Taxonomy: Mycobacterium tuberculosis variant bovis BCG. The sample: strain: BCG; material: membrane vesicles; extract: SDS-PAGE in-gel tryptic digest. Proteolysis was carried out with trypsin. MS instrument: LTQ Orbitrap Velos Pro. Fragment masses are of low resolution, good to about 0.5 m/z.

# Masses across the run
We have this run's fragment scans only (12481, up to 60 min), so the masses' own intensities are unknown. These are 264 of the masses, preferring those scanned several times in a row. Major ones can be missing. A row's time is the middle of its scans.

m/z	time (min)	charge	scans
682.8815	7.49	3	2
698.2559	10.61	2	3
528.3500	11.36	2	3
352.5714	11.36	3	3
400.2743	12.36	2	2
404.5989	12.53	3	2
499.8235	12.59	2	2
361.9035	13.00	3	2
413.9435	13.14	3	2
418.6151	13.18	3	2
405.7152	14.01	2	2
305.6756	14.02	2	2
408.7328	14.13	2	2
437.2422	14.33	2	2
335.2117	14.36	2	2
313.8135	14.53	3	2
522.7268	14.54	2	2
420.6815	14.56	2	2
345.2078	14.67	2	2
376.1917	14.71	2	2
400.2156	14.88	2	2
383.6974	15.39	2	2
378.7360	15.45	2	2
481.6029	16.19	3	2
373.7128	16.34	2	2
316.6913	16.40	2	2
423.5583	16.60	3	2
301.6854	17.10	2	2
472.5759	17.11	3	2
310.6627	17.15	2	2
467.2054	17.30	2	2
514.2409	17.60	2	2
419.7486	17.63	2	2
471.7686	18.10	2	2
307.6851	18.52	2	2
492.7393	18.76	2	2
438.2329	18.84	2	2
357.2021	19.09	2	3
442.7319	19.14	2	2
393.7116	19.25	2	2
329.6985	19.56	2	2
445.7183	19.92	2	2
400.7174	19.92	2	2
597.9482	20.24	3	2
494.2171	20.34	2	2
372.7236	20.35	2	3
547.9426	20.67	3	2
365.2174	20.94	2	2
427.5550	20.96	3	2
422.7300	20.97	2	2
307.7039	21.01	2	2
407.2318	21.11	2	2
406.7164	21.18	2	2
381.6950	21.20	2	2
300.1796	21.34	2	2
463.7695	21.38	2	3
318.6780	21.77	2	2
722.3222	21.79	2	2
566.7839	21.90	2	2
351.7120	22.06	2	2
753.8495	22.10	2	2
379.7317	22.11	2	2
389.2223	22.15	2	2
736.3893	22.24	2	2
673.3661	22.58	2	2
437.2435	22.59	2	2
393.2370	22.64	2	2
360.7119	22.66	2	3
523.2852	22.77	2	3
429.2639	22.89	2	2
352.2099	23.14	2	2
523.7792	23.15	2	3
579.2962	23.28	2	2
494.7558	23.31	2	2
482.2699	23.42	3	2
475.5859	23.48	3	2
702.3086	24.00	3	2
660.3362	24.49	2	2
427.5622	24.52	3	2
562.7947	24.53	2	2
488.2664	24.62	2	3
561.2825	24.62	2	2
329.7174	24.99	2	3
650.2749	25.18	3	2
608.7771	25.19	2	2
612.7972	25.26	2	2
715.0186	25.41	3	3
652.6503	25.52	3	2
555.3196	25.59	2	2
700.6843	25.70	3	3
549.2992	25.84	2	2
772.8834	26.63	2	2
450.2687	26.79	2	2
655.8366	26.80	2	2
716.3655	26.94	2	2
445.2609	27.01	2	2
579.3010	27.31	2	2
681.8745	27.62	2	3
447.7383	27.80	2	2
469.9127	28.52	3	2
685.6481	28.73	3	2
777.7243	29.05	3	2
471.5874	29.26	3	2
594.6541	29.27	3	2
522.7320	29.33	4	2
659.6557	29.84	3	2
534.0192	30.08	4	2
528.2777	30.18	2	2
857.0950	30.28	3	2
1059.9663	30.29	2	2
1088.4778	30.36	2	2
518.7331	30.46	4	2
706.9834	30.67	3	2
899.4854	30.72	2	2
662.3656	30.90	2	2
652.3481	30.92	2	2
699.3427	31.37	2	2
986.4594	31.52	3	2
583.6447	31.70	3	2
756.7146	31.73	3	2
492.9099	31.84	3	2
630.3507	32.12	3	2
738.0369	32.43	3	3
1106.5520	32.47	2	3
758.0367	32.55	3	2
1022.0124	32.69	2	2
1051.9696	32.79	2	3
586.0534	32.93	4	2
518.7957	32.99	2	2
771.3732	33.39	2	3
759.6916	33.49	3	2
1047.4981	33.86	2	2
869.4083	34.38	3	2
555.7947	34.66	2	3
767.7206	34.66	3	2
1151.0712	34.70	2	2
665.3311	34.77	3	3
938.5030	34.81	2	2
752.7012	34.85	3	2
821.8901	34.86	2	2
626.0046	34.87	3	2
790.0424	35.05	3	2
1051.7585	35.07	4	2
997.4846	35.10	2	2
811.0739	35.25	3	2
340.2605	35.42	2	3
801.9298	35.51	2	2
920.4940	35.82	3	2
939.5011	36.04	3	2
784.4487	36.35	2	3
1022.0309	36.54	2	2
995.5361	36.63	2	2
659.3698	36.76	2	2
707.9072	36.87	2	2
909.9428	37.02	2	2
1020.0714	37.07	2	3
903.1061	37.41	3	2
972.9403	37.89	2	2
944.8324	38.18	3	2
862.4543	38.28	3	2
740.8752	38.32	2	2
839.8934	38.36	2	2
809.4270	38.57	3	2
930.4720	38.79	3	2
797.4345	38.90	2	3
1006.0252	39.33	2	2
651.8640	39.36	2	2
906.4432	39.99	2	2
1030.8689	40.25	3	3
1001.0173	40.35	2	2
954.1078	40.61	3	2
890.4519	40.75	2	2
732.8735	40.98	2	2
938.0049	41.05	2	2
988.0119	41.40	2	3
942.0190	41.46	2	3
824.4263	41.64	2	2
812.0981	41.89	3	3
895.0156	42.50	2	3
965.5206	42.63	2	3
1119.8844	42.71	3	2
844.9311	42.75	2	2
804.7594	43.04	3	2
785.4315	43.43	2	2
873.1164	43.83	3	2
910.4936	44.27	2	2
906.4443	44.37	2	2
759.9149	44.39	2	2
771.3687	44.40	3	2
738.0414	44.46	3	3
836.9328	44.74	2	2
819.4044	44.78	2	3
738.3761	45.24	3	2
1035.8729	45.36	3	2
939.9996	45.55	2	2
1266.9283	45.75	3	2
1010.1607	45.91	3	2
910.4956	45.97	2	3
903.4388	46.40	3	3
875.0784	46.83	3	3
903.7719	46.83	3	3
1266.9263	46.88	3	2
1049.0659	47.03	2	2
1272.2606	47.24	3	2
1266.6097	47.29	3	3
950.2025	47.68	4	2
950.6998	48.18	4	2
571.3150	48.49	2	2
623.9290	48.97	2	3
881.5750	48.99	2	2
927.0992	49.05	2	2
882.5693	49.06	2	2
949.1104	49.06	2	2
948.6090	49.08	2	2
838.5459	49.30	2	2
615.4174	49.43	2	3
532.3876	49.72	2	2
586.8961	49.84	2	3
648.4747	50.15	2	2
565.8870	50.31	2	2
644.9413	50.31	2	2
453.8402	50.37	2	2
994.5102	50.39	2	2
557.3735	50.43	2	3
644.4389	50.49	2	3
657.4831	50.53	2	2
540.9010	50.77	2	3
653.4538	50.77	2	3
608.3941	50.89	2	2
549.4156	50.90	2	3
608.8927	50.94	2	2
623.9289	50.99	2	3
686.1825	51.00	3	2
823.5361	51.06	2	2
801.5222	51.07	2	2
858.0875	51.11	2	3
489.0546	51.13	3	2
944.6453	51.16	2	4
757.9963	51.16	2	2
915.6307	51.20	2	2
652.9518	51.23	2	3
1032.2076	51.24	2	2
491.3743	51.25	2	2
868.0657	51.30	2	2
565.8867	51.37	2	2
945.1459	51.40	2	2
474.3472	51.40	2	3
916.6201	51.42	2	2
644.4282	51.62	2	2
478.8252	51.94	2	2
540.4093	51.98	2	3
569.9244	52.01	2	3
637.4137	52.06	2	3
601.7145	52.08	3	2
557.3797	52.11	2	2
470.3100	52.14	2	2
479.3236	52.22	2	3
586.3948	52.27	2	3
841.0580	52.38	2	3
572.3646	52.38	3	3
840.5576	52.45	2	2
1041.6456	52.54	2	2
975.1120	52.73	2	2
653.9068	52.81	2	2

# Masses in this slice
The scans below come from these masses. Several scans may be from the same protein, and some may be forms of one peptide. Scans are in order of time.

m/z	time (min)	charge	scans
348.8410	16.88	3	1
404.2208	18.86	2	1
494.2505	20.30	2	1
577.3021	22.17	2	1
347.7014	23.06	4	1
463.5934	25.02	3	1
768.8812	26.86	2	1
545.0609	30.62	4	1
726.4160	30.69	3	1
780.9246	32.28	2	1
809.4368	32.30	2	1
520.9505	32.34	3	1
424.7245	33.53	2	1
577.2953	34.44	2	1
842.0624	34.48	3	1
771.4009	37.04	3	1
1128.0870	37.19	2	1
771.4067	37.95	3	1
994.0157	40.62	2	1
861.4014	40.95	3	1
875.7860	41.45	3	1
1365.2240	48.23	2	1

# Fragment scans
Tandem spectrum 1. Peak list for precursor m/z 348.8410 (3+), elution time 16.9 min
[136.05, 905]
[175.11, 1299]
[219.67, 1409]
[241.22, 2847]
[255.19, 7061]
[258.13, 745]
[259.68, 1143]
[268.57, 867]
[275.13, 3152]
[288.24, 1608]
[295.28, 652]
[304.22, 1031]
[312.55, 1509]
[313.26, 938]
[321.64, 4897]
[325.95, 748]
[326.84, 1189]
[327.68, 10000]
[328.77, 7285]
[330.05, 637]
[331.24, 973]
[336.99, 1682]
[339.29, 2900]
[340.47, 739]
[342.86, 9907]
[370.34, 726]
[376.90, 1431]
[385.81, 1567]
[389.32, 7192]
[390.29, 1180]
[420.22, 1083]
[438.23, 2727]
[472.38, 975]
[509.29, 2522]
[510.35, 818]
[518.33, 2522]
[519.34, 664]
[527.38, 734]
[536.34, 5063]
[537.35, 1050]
Hits:
#1 HHYAM[Oxidation]TLR (very strong, 99%)
Ion assignments: imm Y at 136.05 | y1 at 175.11 | b3++ or b5+++ at 219.67 | b4++ at 255.19 | b2 at 275.13 | y2 at 288.24 | y5-H2O++ at 295.28 | y5++ at 304.22 | precursor-H2O+++ at 342.86 | b6-H2O++ at 370.34 | y6++ at 385.81 | y3 at 389.32 | y3 isotope at 390.29 | b3-H2O at 420.22 | b3 at 438.23 | b4 at 509.29 | b4 isotope at 510.35 | y4 at 536.34 | y4 isotope at 537.35

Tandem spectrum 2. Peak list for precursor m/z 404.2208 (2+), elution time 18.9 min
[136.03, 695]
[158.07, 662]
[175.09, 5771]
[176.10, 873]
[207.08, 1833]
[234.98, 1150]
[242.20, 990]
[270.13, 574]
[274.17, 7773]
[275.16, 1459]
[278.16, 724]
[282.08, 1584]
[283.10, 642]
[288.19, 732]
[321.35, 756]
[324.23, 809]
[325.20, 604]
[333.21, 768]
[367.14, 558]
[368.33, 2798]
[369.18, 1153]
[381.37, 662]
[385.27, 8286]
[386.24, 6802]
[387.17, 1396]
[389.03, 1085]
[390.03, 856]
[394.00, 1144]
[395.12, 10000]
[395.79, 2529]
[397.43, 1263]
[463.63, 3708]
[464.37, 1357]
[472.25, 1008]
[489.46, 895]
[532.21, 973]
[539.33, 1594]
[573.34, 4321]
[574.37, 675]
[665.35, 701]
Hits: none found

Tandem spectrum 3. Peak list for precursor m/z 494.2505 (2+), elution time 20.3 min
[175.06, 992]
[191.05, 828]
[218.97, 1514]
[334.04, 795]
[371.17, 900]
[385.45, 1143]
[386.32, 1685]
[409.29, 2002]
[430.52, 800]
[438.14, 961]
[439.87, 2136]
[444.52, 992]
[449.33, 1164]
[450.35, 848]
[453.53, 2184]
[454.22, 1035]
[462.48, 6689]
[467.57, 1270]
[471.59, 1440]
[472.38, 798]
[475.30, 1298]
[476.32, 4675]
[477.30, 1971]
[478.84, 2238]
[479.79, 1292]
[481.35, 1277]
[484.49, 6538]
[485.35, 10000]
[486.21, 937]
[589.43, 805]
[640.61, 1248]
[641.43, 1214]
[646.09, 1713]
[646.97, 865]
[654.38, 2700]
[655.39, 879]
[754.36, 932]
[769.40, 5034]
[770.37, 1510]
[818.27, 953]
Hits:
#1 M[Oxidation]AN[Deamidated]GLLHSK (very strong, 98%)
Ion assignments: a2 at 191.05 | b2 at 218.97 | b3 at 334.04 | y3 at 371.17 | y7++ at 385.45 | y4 at 484.49 | precursor-H2O++ at 485.35 | y6 at 654.38 | y6 isotope at 655.39 | b7 at 754.36 | y7 at 769.40 | y7 isotope at 770.37

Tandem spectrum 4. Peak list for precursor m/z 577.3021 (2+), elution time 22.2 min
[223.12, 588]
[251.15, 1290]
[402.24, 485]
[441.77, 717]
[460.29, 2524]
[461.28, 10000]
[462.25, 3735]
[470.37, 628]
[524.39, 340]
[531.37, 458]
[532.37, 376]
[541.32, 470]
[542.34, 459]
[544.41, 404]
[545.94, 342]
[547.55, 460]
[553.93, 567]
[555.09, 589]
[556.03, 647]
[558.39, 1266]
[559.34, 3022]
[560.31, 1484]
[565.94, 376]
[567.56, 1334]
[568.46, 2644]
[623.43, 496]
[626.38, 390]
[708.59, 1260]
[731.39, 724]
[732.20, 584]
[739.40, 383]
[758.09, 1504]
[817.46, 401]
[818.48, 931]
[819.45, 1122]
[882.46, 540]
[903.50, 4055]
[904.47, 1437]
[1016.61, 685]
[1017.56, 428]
Hits:
#1 HLGDTVEVGAR (very strong, 99%)
Ion assignments: a2 at 223.12 | b2 at 251.15 | y4 at 402.24 | b5 at 524.39 | y5 at 531.37 | precursor-H2O++ at 568.46 | b6 at 623.43 | y7 at 731.39 | y9 at 903.50 | y9 isotope at 904.47 | y10 at 1016.61 | y10 isotope at 1017.56

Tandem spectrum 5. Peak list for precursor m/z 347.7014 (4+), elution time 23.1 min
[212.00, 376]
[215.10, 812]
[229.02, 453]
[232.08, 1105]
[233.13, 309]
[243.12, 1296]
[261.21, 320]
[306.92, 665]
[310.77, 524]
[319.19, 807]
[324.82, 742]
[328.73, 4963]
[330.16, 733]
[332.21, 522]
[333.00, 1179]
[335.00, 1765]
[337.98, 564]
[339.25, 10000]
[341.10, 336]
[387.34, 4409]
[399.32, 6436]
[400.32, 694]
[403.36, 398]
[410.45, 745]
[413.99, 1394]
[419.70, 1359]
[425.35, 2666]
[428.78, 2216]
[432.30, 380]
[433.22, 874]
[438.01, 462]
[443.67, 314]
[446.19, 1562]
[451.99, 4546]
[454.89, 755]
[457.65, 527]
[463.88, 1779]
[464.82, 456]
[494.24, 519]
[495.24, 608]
Hits:
#1 NNLQLHHVLATK (very strong, 98%)
Ion assignments: b2 at 229.02 | y3 at 319.19 | y6++ at 335.00 | y10+++ at 387.34 | y11+++ at 425.35 | y4 at 432.30

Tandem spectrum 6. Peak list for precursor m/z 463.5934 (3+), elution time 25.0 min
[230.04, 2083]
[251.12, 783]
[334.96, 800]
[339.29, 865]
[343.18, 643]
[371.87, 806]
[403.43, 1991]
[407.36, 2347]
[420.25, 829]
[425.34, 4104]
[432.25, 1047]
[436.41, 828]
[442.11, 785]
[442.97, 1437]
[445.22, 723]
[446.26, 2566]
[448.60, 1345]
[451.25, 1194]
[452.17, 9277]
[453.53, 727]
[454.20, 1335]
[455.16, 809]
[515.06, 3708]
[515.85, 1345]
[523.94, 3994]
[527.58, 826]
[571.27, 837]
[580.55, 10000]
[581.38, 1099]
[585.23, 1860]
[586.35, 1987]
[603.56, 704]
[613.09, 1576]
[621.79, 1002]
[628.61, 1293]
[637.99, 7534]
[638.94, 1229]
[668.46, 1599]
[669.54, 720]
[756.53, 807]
Hits:
#1 NN[Deamidated]LQLHHVLATK (strong, 85%)
#2 N[Deamidated]NLQLHHVLATK (very weak, 10%)
Ion assignments for the first candidate: b2 at 230.04 | y6++ at 334.96 | b3 at 343.18 | y7++ at 403.43 | y4 at 432.25 | b4-NH3 at 454.20 | y9++ at 523.94 | y10++ at 580.55 | b11++ at 621.79 | y11++ at 637.99 | y6 at 668.46 | y6 isotope at 669.54

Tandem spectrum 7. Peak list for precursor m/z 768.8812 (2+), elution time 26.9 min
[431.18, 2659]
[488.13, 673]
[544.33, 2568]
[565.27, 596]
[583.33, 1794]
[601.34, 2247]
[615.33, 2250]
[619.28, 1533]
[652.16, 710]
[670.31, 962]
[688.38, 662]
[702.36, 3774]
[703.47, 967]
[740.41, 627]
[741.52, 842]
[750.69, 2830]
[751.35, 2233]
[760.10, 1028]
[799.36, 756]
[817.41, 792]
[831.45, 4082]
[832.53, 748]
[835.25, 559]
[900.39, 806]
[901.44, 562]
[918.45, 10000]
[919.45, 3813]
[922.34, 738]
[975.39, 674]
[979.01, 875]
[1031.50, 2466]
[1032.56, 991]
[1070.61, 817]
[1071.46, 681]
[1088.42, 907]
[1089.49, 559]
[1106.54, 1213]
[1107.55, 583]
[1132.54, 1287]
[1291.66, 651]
Hits:
#1 TDSTTLSESAINAAR (very strong, 99%)
Ion assignments: y4 at 431.18 | b5-H2O at 488.13 | y5 at 544.33 | b6-H2O at 601.34 | y6 at 615.33 | b6 at 619.28 | b7-H2O at 688.38 | y7 at 702.36 | y7 isotope at 703.47 | precursor-H2O++ at 760.10 | b8-H2O at 817.41 | y8 at 831.45 | y8 isotope at 832.53 | b8 at 835.25 | y9-H2O at 900.39 | y9 at 918.45 | y9 isotope at 919.45 | b9 at 922.34 | b10-H2O at 975.39 | y10 at 1031.50 | y10 isotope at 1032.56 | b11-H2O at 1088.42 | b11 at 1106.54 | b11 isotope at 1107.55 | y11 at 1132.54 | b13 at 1291.66

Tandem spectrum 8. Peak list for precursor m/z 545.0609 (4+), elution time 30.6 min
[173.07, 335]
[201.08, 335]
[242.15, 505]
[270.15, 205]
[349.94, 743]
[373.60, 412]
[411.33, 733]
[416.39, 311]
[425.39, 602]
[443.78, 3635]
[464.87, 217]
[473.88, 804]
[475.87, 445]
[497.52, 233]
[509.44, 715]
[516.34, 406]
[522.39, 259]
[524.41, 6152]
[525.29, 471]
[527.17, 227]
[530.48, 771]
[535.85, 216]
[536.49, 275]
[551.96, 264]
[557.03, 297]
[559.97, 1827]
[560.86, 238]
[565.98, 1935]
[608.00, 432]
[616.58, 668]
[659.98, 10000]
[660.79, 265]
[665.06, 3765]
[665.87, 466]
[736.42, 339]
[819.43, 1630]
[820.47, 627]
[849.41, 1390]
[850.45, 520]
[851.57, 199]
Hits:
#1 SIGVEHILPIAPPPQEARPR (strong, 90%)
Ion assignments: a2 at 173.07 | b2 at 201.08 | b8++ at 425.39 | y12+++ at 443.78 | b9++ at 473.88 | y9++ at 524.41 | b10++ at 530.48 | y10++ at 559.97 | b11++ at 565.98 | y11++ at 616.58 | y18+++ at 659.98 | y12++ at 665.06 | b7 at 736.42 | b8 at 849.41 | b8 isotope at 850.45

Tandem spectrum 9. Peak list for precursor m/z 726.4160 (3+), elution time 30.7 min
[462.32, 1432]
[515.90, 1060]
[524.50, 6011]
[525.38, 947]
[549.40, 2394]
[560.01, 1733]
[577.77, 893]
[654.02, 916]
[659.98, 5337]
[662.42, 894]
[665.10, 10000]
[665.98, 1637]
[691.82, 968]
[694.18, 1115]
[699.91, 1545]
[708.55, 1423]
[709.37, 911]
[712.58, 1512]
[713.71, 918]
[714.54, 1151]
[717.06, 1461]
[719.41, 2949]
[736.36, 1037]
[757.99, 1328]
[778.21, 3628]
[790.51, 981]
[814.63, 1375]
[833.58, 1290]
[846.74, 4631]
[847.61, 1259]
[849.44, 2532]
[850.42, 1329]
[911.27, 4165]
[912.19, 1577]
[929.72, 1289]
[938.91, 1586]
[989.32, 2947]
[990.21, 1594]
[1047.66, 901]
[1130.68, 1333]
Same neutral mass as scan 8, in a different charge state and at about the same time. The peaks in common include scan 8's b7, b8, y9++, y10++, y12++ and y18+++.
Hits:
#1 SIGVEHILPIAPPPQEARPR (strong, 90%)
Ion assignments: y9++ at 524.50 | y10++ at 560.01 | y18+++ at 659.98 | y12++ at 665.10 | b7 at 736.36 | y14++ at 778.21 | y15++ at 846.74 | b8 at 849.44 | b8 isotope at 850.42 | y16++ at 911.27 | y18++ at 989.32 | y9 at 1047.66 | b11 at 1130.68

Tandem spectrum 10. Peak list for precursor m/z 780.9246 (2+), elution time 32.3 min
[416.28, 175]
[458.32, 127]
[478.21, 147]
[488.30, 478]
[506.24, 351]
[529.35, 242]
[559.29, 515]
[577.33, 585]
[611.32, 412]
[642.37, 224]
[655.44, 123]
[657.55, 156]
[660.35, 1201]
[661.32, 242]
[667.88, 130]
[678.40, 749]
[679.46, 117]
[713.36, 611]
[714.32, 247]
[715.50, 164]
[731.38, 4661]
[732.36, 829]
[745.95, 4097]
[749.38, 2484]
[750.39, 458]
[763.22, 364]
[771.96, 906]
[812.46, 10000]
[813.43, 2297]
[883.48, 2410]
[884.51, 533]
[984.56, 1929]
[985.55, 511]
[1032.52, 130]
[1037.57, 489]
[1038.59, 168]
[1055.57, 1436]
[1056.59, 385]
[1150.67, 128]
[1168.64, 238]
Hits:
#1 GATYLATAPGELGLAR (very strong, 99%)
Ion assignments: y4 at 416.28 | b5-H2O at 488.30 | b5 at 506.24 | y5 at 529.35 | b6-H2O at 559.29 | b6 at 577.33 | b7-H2O at 660.35 | b7 at 678.40 | b7 isotope at 679.46 | b8-H2O at 731.38 | b8-H2O isotope at 732.36 | b8 at 749.38 | b8 isotope at 750.39 | precursor-H2O++ at 771.96 | y8 at 812.46 | y8 isotope at 813.43 | y9 at 883.48 | y9 isotope at 884.51 | y10 at 984.56 | y10 isotope at 985.55 | b11 at 1032.52 | y11-H2O at 1037.57 | y11 at 1055.57 | y11 isotope at 1056.59 | y12-H2O at 1150.67 | y12 at 1168.64

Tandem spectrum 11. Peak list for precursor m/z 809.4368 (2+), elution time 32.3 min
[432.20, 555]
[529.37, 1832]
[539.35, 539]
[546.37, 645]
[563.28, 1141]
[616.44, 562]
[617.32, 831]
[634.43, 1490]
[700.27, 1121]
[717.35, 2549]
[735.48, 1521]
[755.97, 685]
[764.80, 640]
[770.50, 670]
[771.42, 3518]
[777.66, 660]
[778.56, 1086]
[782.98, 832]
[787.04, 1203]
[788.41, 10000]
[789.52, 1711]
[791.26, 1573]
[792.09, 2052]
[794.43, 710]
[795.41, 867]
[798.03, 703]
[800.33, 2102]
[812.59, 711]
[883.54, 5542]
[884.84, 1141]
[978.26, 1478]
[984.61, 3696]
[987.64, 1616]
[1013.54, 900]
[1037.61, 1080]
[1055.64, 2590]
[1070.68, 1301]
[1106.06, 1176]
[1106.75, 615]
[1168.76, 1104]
Hits: unidentified

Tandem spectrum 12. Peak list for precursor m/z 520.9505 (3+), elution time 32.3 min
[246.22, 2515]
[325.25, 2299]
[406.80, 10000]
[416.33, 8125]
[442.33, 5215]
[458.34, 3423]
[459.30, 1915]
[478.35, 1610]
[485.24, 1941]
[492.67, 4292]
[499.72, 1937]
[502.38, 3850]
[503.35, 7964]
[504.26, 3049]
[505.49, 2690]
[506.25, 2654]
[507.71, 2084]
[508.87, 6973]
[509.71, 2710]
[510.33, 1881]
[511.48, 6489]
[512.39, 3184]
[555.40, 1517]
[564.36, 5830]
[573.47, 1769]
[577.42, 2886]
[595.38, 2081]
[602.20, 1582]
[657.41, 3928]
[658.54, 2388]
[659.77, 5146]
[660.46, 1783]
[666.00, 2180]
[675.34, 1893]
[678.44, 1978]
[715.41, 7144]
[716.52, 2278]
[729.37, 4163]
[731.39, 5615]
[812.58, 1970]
The same neutral mass as scan 10, at another charge and at about the same time. Shared peaks include that scan's b6, b7, y4 and y8.
Hits:
#1 GATYLATAPGELGLAR (very strong, 99%)
Ion assignments: y2 at 246.22 | y8++ at 406.80 | y4 at 416.33 | y9++ at 442.33 | a5 at 478.35 | y10++ at 492.67 | y5-H2O at 511.48 | b12-H2O++ at 564.36 | b12++ at 573.47 | b6 at 577.42 | b13++ at 602.20 | b7-H2O at 660.46 | b7 at 678.44 | y7 at 715.41 | y7 isotope at 716.52 | y8 at 812.58

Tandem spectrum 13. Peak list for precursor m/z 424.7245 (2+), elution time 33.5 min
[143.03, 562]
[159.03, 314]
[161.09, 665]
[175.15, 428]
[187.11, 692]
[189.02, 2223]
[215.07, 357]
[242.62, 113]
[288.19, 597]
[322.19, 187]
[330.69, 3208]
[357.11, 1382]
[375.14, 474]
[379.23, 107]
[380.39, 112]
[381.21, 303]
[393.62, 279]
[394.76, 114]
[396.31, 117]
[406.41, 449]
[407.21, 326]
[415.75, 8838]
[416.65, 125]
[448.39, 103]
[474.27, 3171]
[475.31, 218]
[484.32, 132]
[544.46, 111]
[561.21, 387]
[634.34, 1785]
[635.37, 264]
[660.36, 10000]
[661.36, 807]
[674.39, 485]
Hits:
#1 STVSE[Carbamidomethyl]LR (moderate, 75%)
#2 other (very weak, 25%)
Ion assignments: a2 at 161.09 | y1 at 175.15 | b2 at 189.02 | y5++ at 330.69 | b4-H2O at 357.11 | b4 at 375.14 | y6++ at 381.21 | precursor-H2O++ at 415.75 | y3 at 474.27 | y3 isotope at 475.31 | y5 at 660.36 | y5 isotope at 661.36 | b6 at 674.39

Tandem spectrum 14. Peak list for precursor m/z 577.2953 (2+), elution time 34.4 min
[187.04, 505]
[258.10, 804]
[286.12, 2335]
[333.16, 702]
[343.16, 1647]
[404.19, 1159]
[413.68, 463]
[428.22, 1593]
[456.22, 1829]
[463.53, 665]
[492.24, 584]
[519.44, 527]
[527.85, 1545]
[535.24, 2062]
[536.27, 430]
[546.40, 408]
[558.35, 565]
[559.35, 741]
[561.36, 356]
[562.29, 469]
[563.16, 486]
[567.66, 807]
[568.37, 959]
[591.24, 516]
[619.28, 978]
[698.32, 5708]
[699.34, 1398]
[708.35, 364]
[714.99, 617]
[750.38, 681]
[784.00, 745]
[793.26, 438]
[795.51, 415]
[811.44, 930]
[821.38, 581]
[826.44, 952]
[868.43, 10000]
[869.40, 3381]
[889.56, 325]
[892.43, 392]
Hits:
#1 VWGLYMAASR (very strong, 99%)
Ion assignments: a2 at 258.10 | b2 at 286.12 | y3 at 333.16 | b3 at 343.16 | y4 at 404.19 | a4 at 428.22 | b4 at 456.22 | y9++ at 527.85 | y5 at 535.24 | y5 isotope at 536.27 | precursor-H2O++ at 568.37 | b5 at 619.28 | y6 at 698.32 | y6 isotope at 699.34 | b6 at 750.38 | y7 at 811.44 | b7 at 821.38 | y8 at 868.43 | y8 isotope at 869.40 | b8 at 892.43

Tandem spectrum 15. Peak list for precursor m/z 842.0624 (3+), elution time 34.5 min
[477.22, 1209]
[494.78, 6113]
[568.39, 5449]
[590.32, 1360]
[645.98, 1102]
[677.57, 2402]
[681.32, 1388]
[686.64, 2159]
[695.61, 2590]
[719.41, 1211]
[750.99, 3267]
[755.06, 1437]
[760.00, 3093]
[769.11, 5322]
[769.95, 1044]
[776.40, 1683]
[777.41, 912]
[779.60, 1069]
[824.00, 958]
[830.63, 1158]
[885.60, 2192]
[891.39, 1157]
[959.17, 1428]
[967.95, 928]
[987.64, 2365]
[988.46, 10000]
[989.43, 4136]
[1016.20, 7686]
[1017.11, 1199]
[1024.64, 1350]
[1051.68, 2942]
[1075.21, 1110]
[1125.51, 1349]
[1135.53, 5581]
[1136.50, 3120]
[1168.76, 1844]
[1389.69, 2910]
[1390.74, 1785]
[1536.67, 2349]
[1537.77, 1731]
Hits:
#1 STSFAGGFTDRYVFPDGELTGSGR (very strong, 99%)
Ion assignments: y5 at 477.22 | y10++ at 494.78 | y11++ at 568.39 | y6 at 590.32 | b12++ at 645.98 | y7 at 719.41 | b14-H2O++ at 760.00 | b14++ at 769.11 | y8 at 776.40 | y22+++ at 779.60 | y16++ at 885.60 | y9 at 891.39 | y17++ or b18-H2O++ at 959.17 | b18++ at 967.95 | y18++ at 987.64 | y10 at 988.46 | y10 isotope at 989.43 | y19++ at 1016.20 | b19++ at 1024.64 | y20++ at 1051.68 | b20++ at 1075.21 | y21++ at 1125.51 | y11 at 1135.53 | y11 isotope at 1136.50 | y22++ at 1168.76 | b13 at 1389.69 | b13 isotope at 1390.74 | b14 at 1536.67 | b14 isotope at 1537.77

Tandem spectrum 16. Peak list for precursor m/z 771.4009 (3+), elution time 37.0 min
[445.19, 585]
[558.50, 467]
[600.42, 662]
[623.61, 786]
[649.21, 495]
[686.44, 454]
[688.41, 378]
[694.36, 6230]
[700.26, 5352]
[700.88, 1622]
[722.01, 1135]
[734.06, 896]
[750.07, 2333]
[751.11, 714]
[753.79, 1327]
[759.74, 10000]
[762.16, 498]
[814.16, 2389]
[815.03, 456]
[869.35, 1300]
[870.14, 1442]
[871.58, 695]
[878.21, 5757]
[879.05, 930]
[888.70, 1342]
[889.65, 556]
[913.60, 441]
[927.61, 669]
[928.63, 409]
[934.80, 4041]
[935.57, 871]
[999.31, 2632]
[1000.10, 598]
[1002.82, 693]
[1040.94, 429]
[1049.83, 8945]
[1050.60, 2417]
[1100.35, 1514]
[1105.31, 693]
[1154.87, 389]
Hits:
#1 ITTEIQQVGLEVLH[Carbamidomethyl]EENFR (weak, 60%)
#2 ITTEIQQVGLEVLHE[Carbamidomethyl]ENFR (very weak, 5%)
#3 ITTEIQQVGLEVLHEE[Carbamidomethyl]NFR (very weak, 5%)
#4 other (very weak, 30%)
Ion assignments for the first candidate: b4 at 445.19 | b6 at 686.44 | y5 at 694.36 | y11++ or y17+++ at 700.26 | y18+++ at 734.06 | y12++ at 750.07 | y13++ or b7 at 814.16 | y14-NH3++ or y14-H2O++ at 869.35 | y14++ at 878.21 | b8 at 913.60 | y15++ at 934.80 | y16++ at 999.31 | y17++ at 1049.83 | y8 or y18++ at 1100.35

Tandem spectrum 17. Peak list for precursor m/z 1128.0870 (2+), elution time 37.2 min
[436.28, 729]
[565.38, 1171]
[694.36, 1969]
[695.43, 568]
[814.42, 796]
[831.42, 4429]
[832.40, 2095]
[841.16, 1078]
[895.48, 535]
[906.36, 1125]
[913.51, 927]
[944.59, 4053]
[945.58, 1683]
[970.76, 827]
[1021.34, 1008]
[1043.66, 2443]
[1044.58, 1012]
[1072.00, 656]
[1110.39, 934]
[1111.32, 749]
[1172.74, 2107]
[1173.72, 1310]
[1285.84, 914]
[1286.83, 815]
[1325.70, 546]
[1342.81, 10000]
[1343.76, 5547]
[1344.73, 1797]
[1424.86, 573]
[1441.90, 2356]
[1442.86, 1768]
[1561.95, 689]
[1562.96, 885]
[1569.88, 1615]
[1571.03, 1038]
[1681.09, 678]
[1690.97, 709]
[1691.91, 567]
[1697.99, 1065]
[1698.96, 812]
Hits:
#1 ITTEIQQVGLEVLHEENFR (very strong, 99%)
Ion assignments: y3 at 436.28 | y4 at 565.38 | y5 at 694.36 | y5 isotope at 695.43 | y6 at 831.42 | y6 isotope at 832.40 | b8-H2O at 895.48 | y15++ at 906.36 | b8 at 913.51 | y7 at 944.59 | y7 isotope at 945.58 | y16++ or b9 at 970.76 | y17++ at 1021.34 | y8 at 1043.66 | y8 isotope at 1044.58 | y18++ at 1072.00 | y9 at 1172.74 | y9 isotope at 1173.72 | y10 at 1285.84 | y10 isotope at 1286.83 | y11-NH3 at 1325.70 | y11 at 1342.81 | y11 isotope at 1343.76 | y12 at 1441.90 | y12 isotope at 1442.86 | b14 at 1561.95 | y13 at 1569.88 | y13 isotope at 1571.03 | y14-NH3 at 1681.09 | b15 at 1690.97 | b15 isotope at 1691.91 | y14 at 1697.99 | y14 isotope at 1698.96

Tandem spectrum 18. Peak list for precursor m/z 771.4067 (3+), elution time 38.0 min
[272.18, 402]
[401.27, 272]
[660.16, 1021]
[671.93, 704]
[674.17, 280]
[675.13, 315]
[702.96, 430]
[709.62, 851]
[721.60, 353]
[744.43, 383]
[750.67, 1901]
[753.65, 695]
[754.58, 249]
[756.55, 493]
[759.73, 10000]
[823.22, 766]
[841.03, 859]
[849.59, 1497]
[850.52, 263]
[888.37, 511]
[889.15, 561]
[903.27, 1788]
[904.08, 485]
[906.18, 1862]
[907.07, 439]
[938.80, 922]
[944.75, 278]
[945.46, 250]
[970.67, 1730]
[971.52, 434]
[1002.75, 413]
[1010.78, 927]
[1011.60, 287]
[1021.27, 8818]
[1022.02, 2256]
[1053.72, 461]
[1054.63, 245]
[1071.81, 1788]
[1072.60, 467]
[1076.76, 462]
Hits:
#1 [Carbamidomethyl]-ITTEIQQVGLEVLHEENFR (very weak, 35%)
#2 other (moderate, 65%)
Ion assignments: b2 at 272.18 | y11++ at 671.93 | y12++ at 721.60 | y14++ at 849.59 | y15++ at 906.18 | b16++ at 938.80 | y16++ or b8 at 970.67 | y17++ at 1021.27 | y18++ at 1071.81

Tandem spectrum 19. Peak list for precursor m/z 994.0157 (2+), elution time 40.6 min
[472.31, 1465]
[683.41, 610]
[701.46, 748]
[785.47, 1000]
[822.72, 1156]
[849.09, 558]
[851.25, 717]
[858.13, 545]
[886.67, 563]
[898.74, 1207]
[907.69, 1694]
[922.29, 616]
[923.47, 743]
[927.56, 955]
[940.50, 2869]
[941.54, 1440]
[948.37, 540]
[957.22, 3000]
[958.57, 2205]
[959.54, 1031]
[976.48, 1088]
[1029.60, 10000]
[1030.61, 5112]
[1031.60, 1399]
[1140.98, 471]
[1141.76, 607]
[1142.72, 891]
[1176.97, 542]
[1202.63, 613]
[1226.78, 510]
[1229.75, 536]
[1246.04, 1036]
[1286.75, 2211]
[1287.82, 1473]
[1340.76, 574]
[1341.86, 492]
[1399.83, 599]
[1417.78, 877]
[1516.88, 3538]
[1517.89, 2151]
Hits:
#1 SGAAGPFLGSIPFPDVDLAR (very strong, 99%)
Ion assignments: b8-H2O at 683.41 | b8 at 701.46 | y7 at 785.47 | y15++ at 822.72 | y16++ at 851.25 | y17++ at 886.67 | y18++ at 922.29 | b11-H2O at 940.50 | b11-H2O isotope at 941.54 | b11 at 958.57 | b11 isotope at 959.54 | y9 at 1029.60 | y9 isotope at 1030.61 | y10 at 1142.72 | b13 at 1202.63 | y11 at 1229.75 | y12 at 1286.75 | y12 isotope at 1287.82 | y13 at 1399.83

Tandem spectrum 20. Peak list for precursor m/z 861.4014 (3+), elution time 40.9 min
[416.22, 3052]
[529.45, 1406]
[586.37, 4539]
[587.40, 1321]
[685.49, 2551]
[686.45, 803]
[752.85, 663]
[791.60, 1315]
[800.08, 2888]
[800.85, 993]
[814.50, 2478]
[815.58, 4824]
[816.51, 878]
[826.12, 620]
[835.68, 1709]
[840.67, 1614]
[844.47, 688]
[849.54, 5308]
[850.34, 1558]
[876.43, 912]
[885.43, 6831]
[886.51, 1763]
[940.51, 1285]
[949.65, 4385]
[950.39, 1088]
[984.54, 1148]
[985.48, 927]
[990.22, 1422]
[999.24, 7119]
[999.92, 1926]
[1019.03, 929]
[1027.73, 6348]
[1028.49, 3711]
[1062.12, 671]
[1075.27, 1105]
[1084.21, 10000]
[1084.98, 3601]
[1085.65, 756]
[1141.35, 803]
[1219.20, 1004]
Hits:
#1 DWC[Carbamidomethyl]GNLVEHWDDAVAEVGLPTAK (strong, 90%)
Ion assignments: y4 at 416.22 | y5 at 529.45 | y6 at 586.37 | y6 isotope at 587.40 | y7 at 685.49 | y7 isotope at 686.45 | b13++ at 800.08 | y8 at 814.50 | b14++ at 849.54 | y9 at 885.43 | y9 isotope at 886.51 | b16-H2O++ at 940.51 | b16++ at 949.65 | y10 at 984.54 | b17++ at 999.24 | b18++ at 1027.73 | b19++ at 1084.21 | y21++ at 1141.35

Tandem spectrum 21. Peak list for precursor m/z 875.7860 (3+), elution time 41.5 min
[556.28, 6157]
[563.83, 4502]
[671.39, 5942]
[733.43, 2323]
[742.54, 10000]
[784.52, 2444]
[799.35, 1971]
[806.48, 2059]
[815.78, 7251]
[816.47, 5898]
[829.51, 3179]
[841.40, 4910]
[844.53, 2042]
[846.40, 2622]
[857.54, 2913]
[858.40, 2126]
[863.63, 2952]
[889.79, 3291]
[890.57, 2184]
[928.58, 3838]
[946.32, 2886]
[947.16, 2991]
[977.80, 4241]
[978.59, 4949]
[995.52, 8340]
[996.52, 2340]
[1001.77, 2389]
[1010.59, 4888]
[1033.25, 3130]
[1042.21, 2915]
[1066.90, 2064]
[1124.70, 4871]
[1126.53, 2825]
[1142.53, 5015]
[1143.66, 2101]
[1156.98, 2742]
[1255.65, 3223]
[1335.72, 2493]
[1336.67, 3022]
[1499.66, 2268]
Hits:
#1 SLINDPELLFLDEPTSGLDPVNAR (strong, 90%)
Ion assignments: y5 at 556.28 | y11++ at 563.83 | y6 at 671.39 | y14-H2O++ at 733.43 | y14++ at 742.54 | y7 at 784.52 | b14++ at 799.35 | y15++ at 815.78 | y8 at 841.40 | y16-H2O++ at 863.63 | y9 at 928.58 | b18++ at 977.80 | b9 at 995.52 | b9 isotope at 996.52 | y19++ at 1042.21 | b21-H2O++ at 1124.70 | y11 at 1126.53 | b10 at 1142.53 | b10 isotope at 1143.66 | y21++ at 1156.98 | b11 or y12 at 1255.65 | b13 at 1499.66

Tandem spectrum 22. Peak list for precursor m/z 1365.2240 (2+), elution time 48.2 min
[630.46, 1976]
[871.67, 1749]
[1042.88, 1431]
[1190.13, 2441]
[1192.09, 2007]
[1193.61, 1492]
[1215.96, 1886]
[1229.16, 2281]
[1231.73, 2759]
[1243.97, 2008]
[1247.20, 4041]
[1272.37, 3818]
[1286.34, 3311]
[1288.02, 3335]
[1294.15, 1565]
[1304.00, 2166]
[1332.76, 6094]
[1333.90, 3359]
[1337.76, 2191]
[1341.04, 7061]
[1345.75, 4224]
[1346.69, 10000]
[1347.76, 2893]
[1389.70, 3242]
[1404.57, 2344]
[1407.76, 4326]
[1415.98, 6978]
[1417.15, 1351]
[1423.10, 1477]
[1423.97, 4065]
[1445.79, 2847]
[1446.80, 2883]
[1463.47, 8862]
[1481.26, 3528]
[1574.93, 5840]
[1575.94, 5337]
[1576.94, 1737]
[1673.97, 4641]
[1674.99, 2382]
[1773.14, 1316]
Hits:
#1 EGISVDQLDVVEINEAFAAVALASIR (strong, 90%)
Ion assignments: y6 at 630.46 | y9 at 871.67 | y23++ at 1215.96 | y24++ at 1272.37 | y13 at 1332.76 | y13 isotope at 1333.90 | y14 at 1445.79 | y14 isotope at 1446.80 | y15 at 1574.93 | y15 isotope at 1575.94 | y16 at 1673.97 | y16 isotope at 1674.99 | y17 at 1773.14

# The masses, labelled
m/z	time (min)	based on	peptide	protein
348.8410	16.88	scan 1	HHYAM[Oxidation]TLR	Rv3720
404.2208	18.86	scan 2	not assigned	-
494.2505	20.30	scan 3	M[Oxidation]AN[Deamidated]GLLHSK	Rv3720
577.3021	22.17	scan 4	HLGDTVEVGAR	Rv0072
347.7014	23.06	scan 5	NNLQLHHVLATK	Rv3720
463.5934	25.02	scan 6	NN[Deamidated]LQLHHVLATK (site uncertain)	Rv3720
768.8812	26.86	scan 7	TDSTTLSESAINAAR	topA
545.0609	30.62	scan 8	SIGVEHILPIAPPPQEARPR	Rv3720
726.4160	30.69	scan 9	SIGVEHILPIAPPPQEARPR	Rv3720
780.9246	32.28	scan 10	GATYLATAPGELGLAR	Rv3720
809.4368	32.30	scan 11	not assigned	-
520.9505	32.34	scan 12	GATYLATAPGELGLAR	Rv3720
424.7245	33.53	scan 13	STVSE[Carbamidomethyl]LR (uncertain)	topA, if the peptide is right
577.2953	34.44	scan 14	VWGLYMAASR	Rv3720
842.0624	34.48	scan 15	STSFAGGFTDRYVFPDGELTGSGR	Rv3720
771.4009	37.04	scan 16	ITTEIQQVGLEVLH[Carbamidomethyl]EENFR (uncertain)	Rv3720, if the peptide is right
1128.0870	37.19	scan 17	ITTEIQQVGLEVLHEENFR	Rv3720
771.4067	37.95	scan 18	[Carbamidomethyl]-ITTEIQQVGLEVLHEENFR (only a guess)	Rv3720, if the peptide is right
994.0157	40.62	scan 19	SGAAGPFLGSIPFPDVDLAR	Rv0072
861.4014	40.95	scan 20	DWC[Carbamidomethyl]GNLVEHWDDAVAEVGLPTAK	Rv3720
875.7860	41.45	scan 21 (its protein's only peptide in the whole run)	SLINDPELLFLDEPTSGLDPVNAR	Rv2688c (or a close relative) (rests on one peptide)
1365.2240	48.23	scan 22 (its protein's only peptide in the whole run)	EGISVDQLDVVEINEAFAAVALASIR	fadA4 (rests on one peptide)

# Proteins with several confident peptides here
- Scans 1, 3, 5, 6, 8, 9, 10, 12, 14, 15, 17 and 20: 9 peptides of Probable fatty acid methyltransferase Rv3720 (Rv3720, O69687). These scans cover residues 49-64, 108-127, 131-139, 310-393 and 399-410 of its 427 residues. Scans 16 and 18 may belong here too.
- Scans 4 and 19: 2 peptides of Uncharacterized ABC transporter permease Rv0072 (Rv0072, P9WG17). These scans cover residues 60-79 and 144-154 of its 349 residues.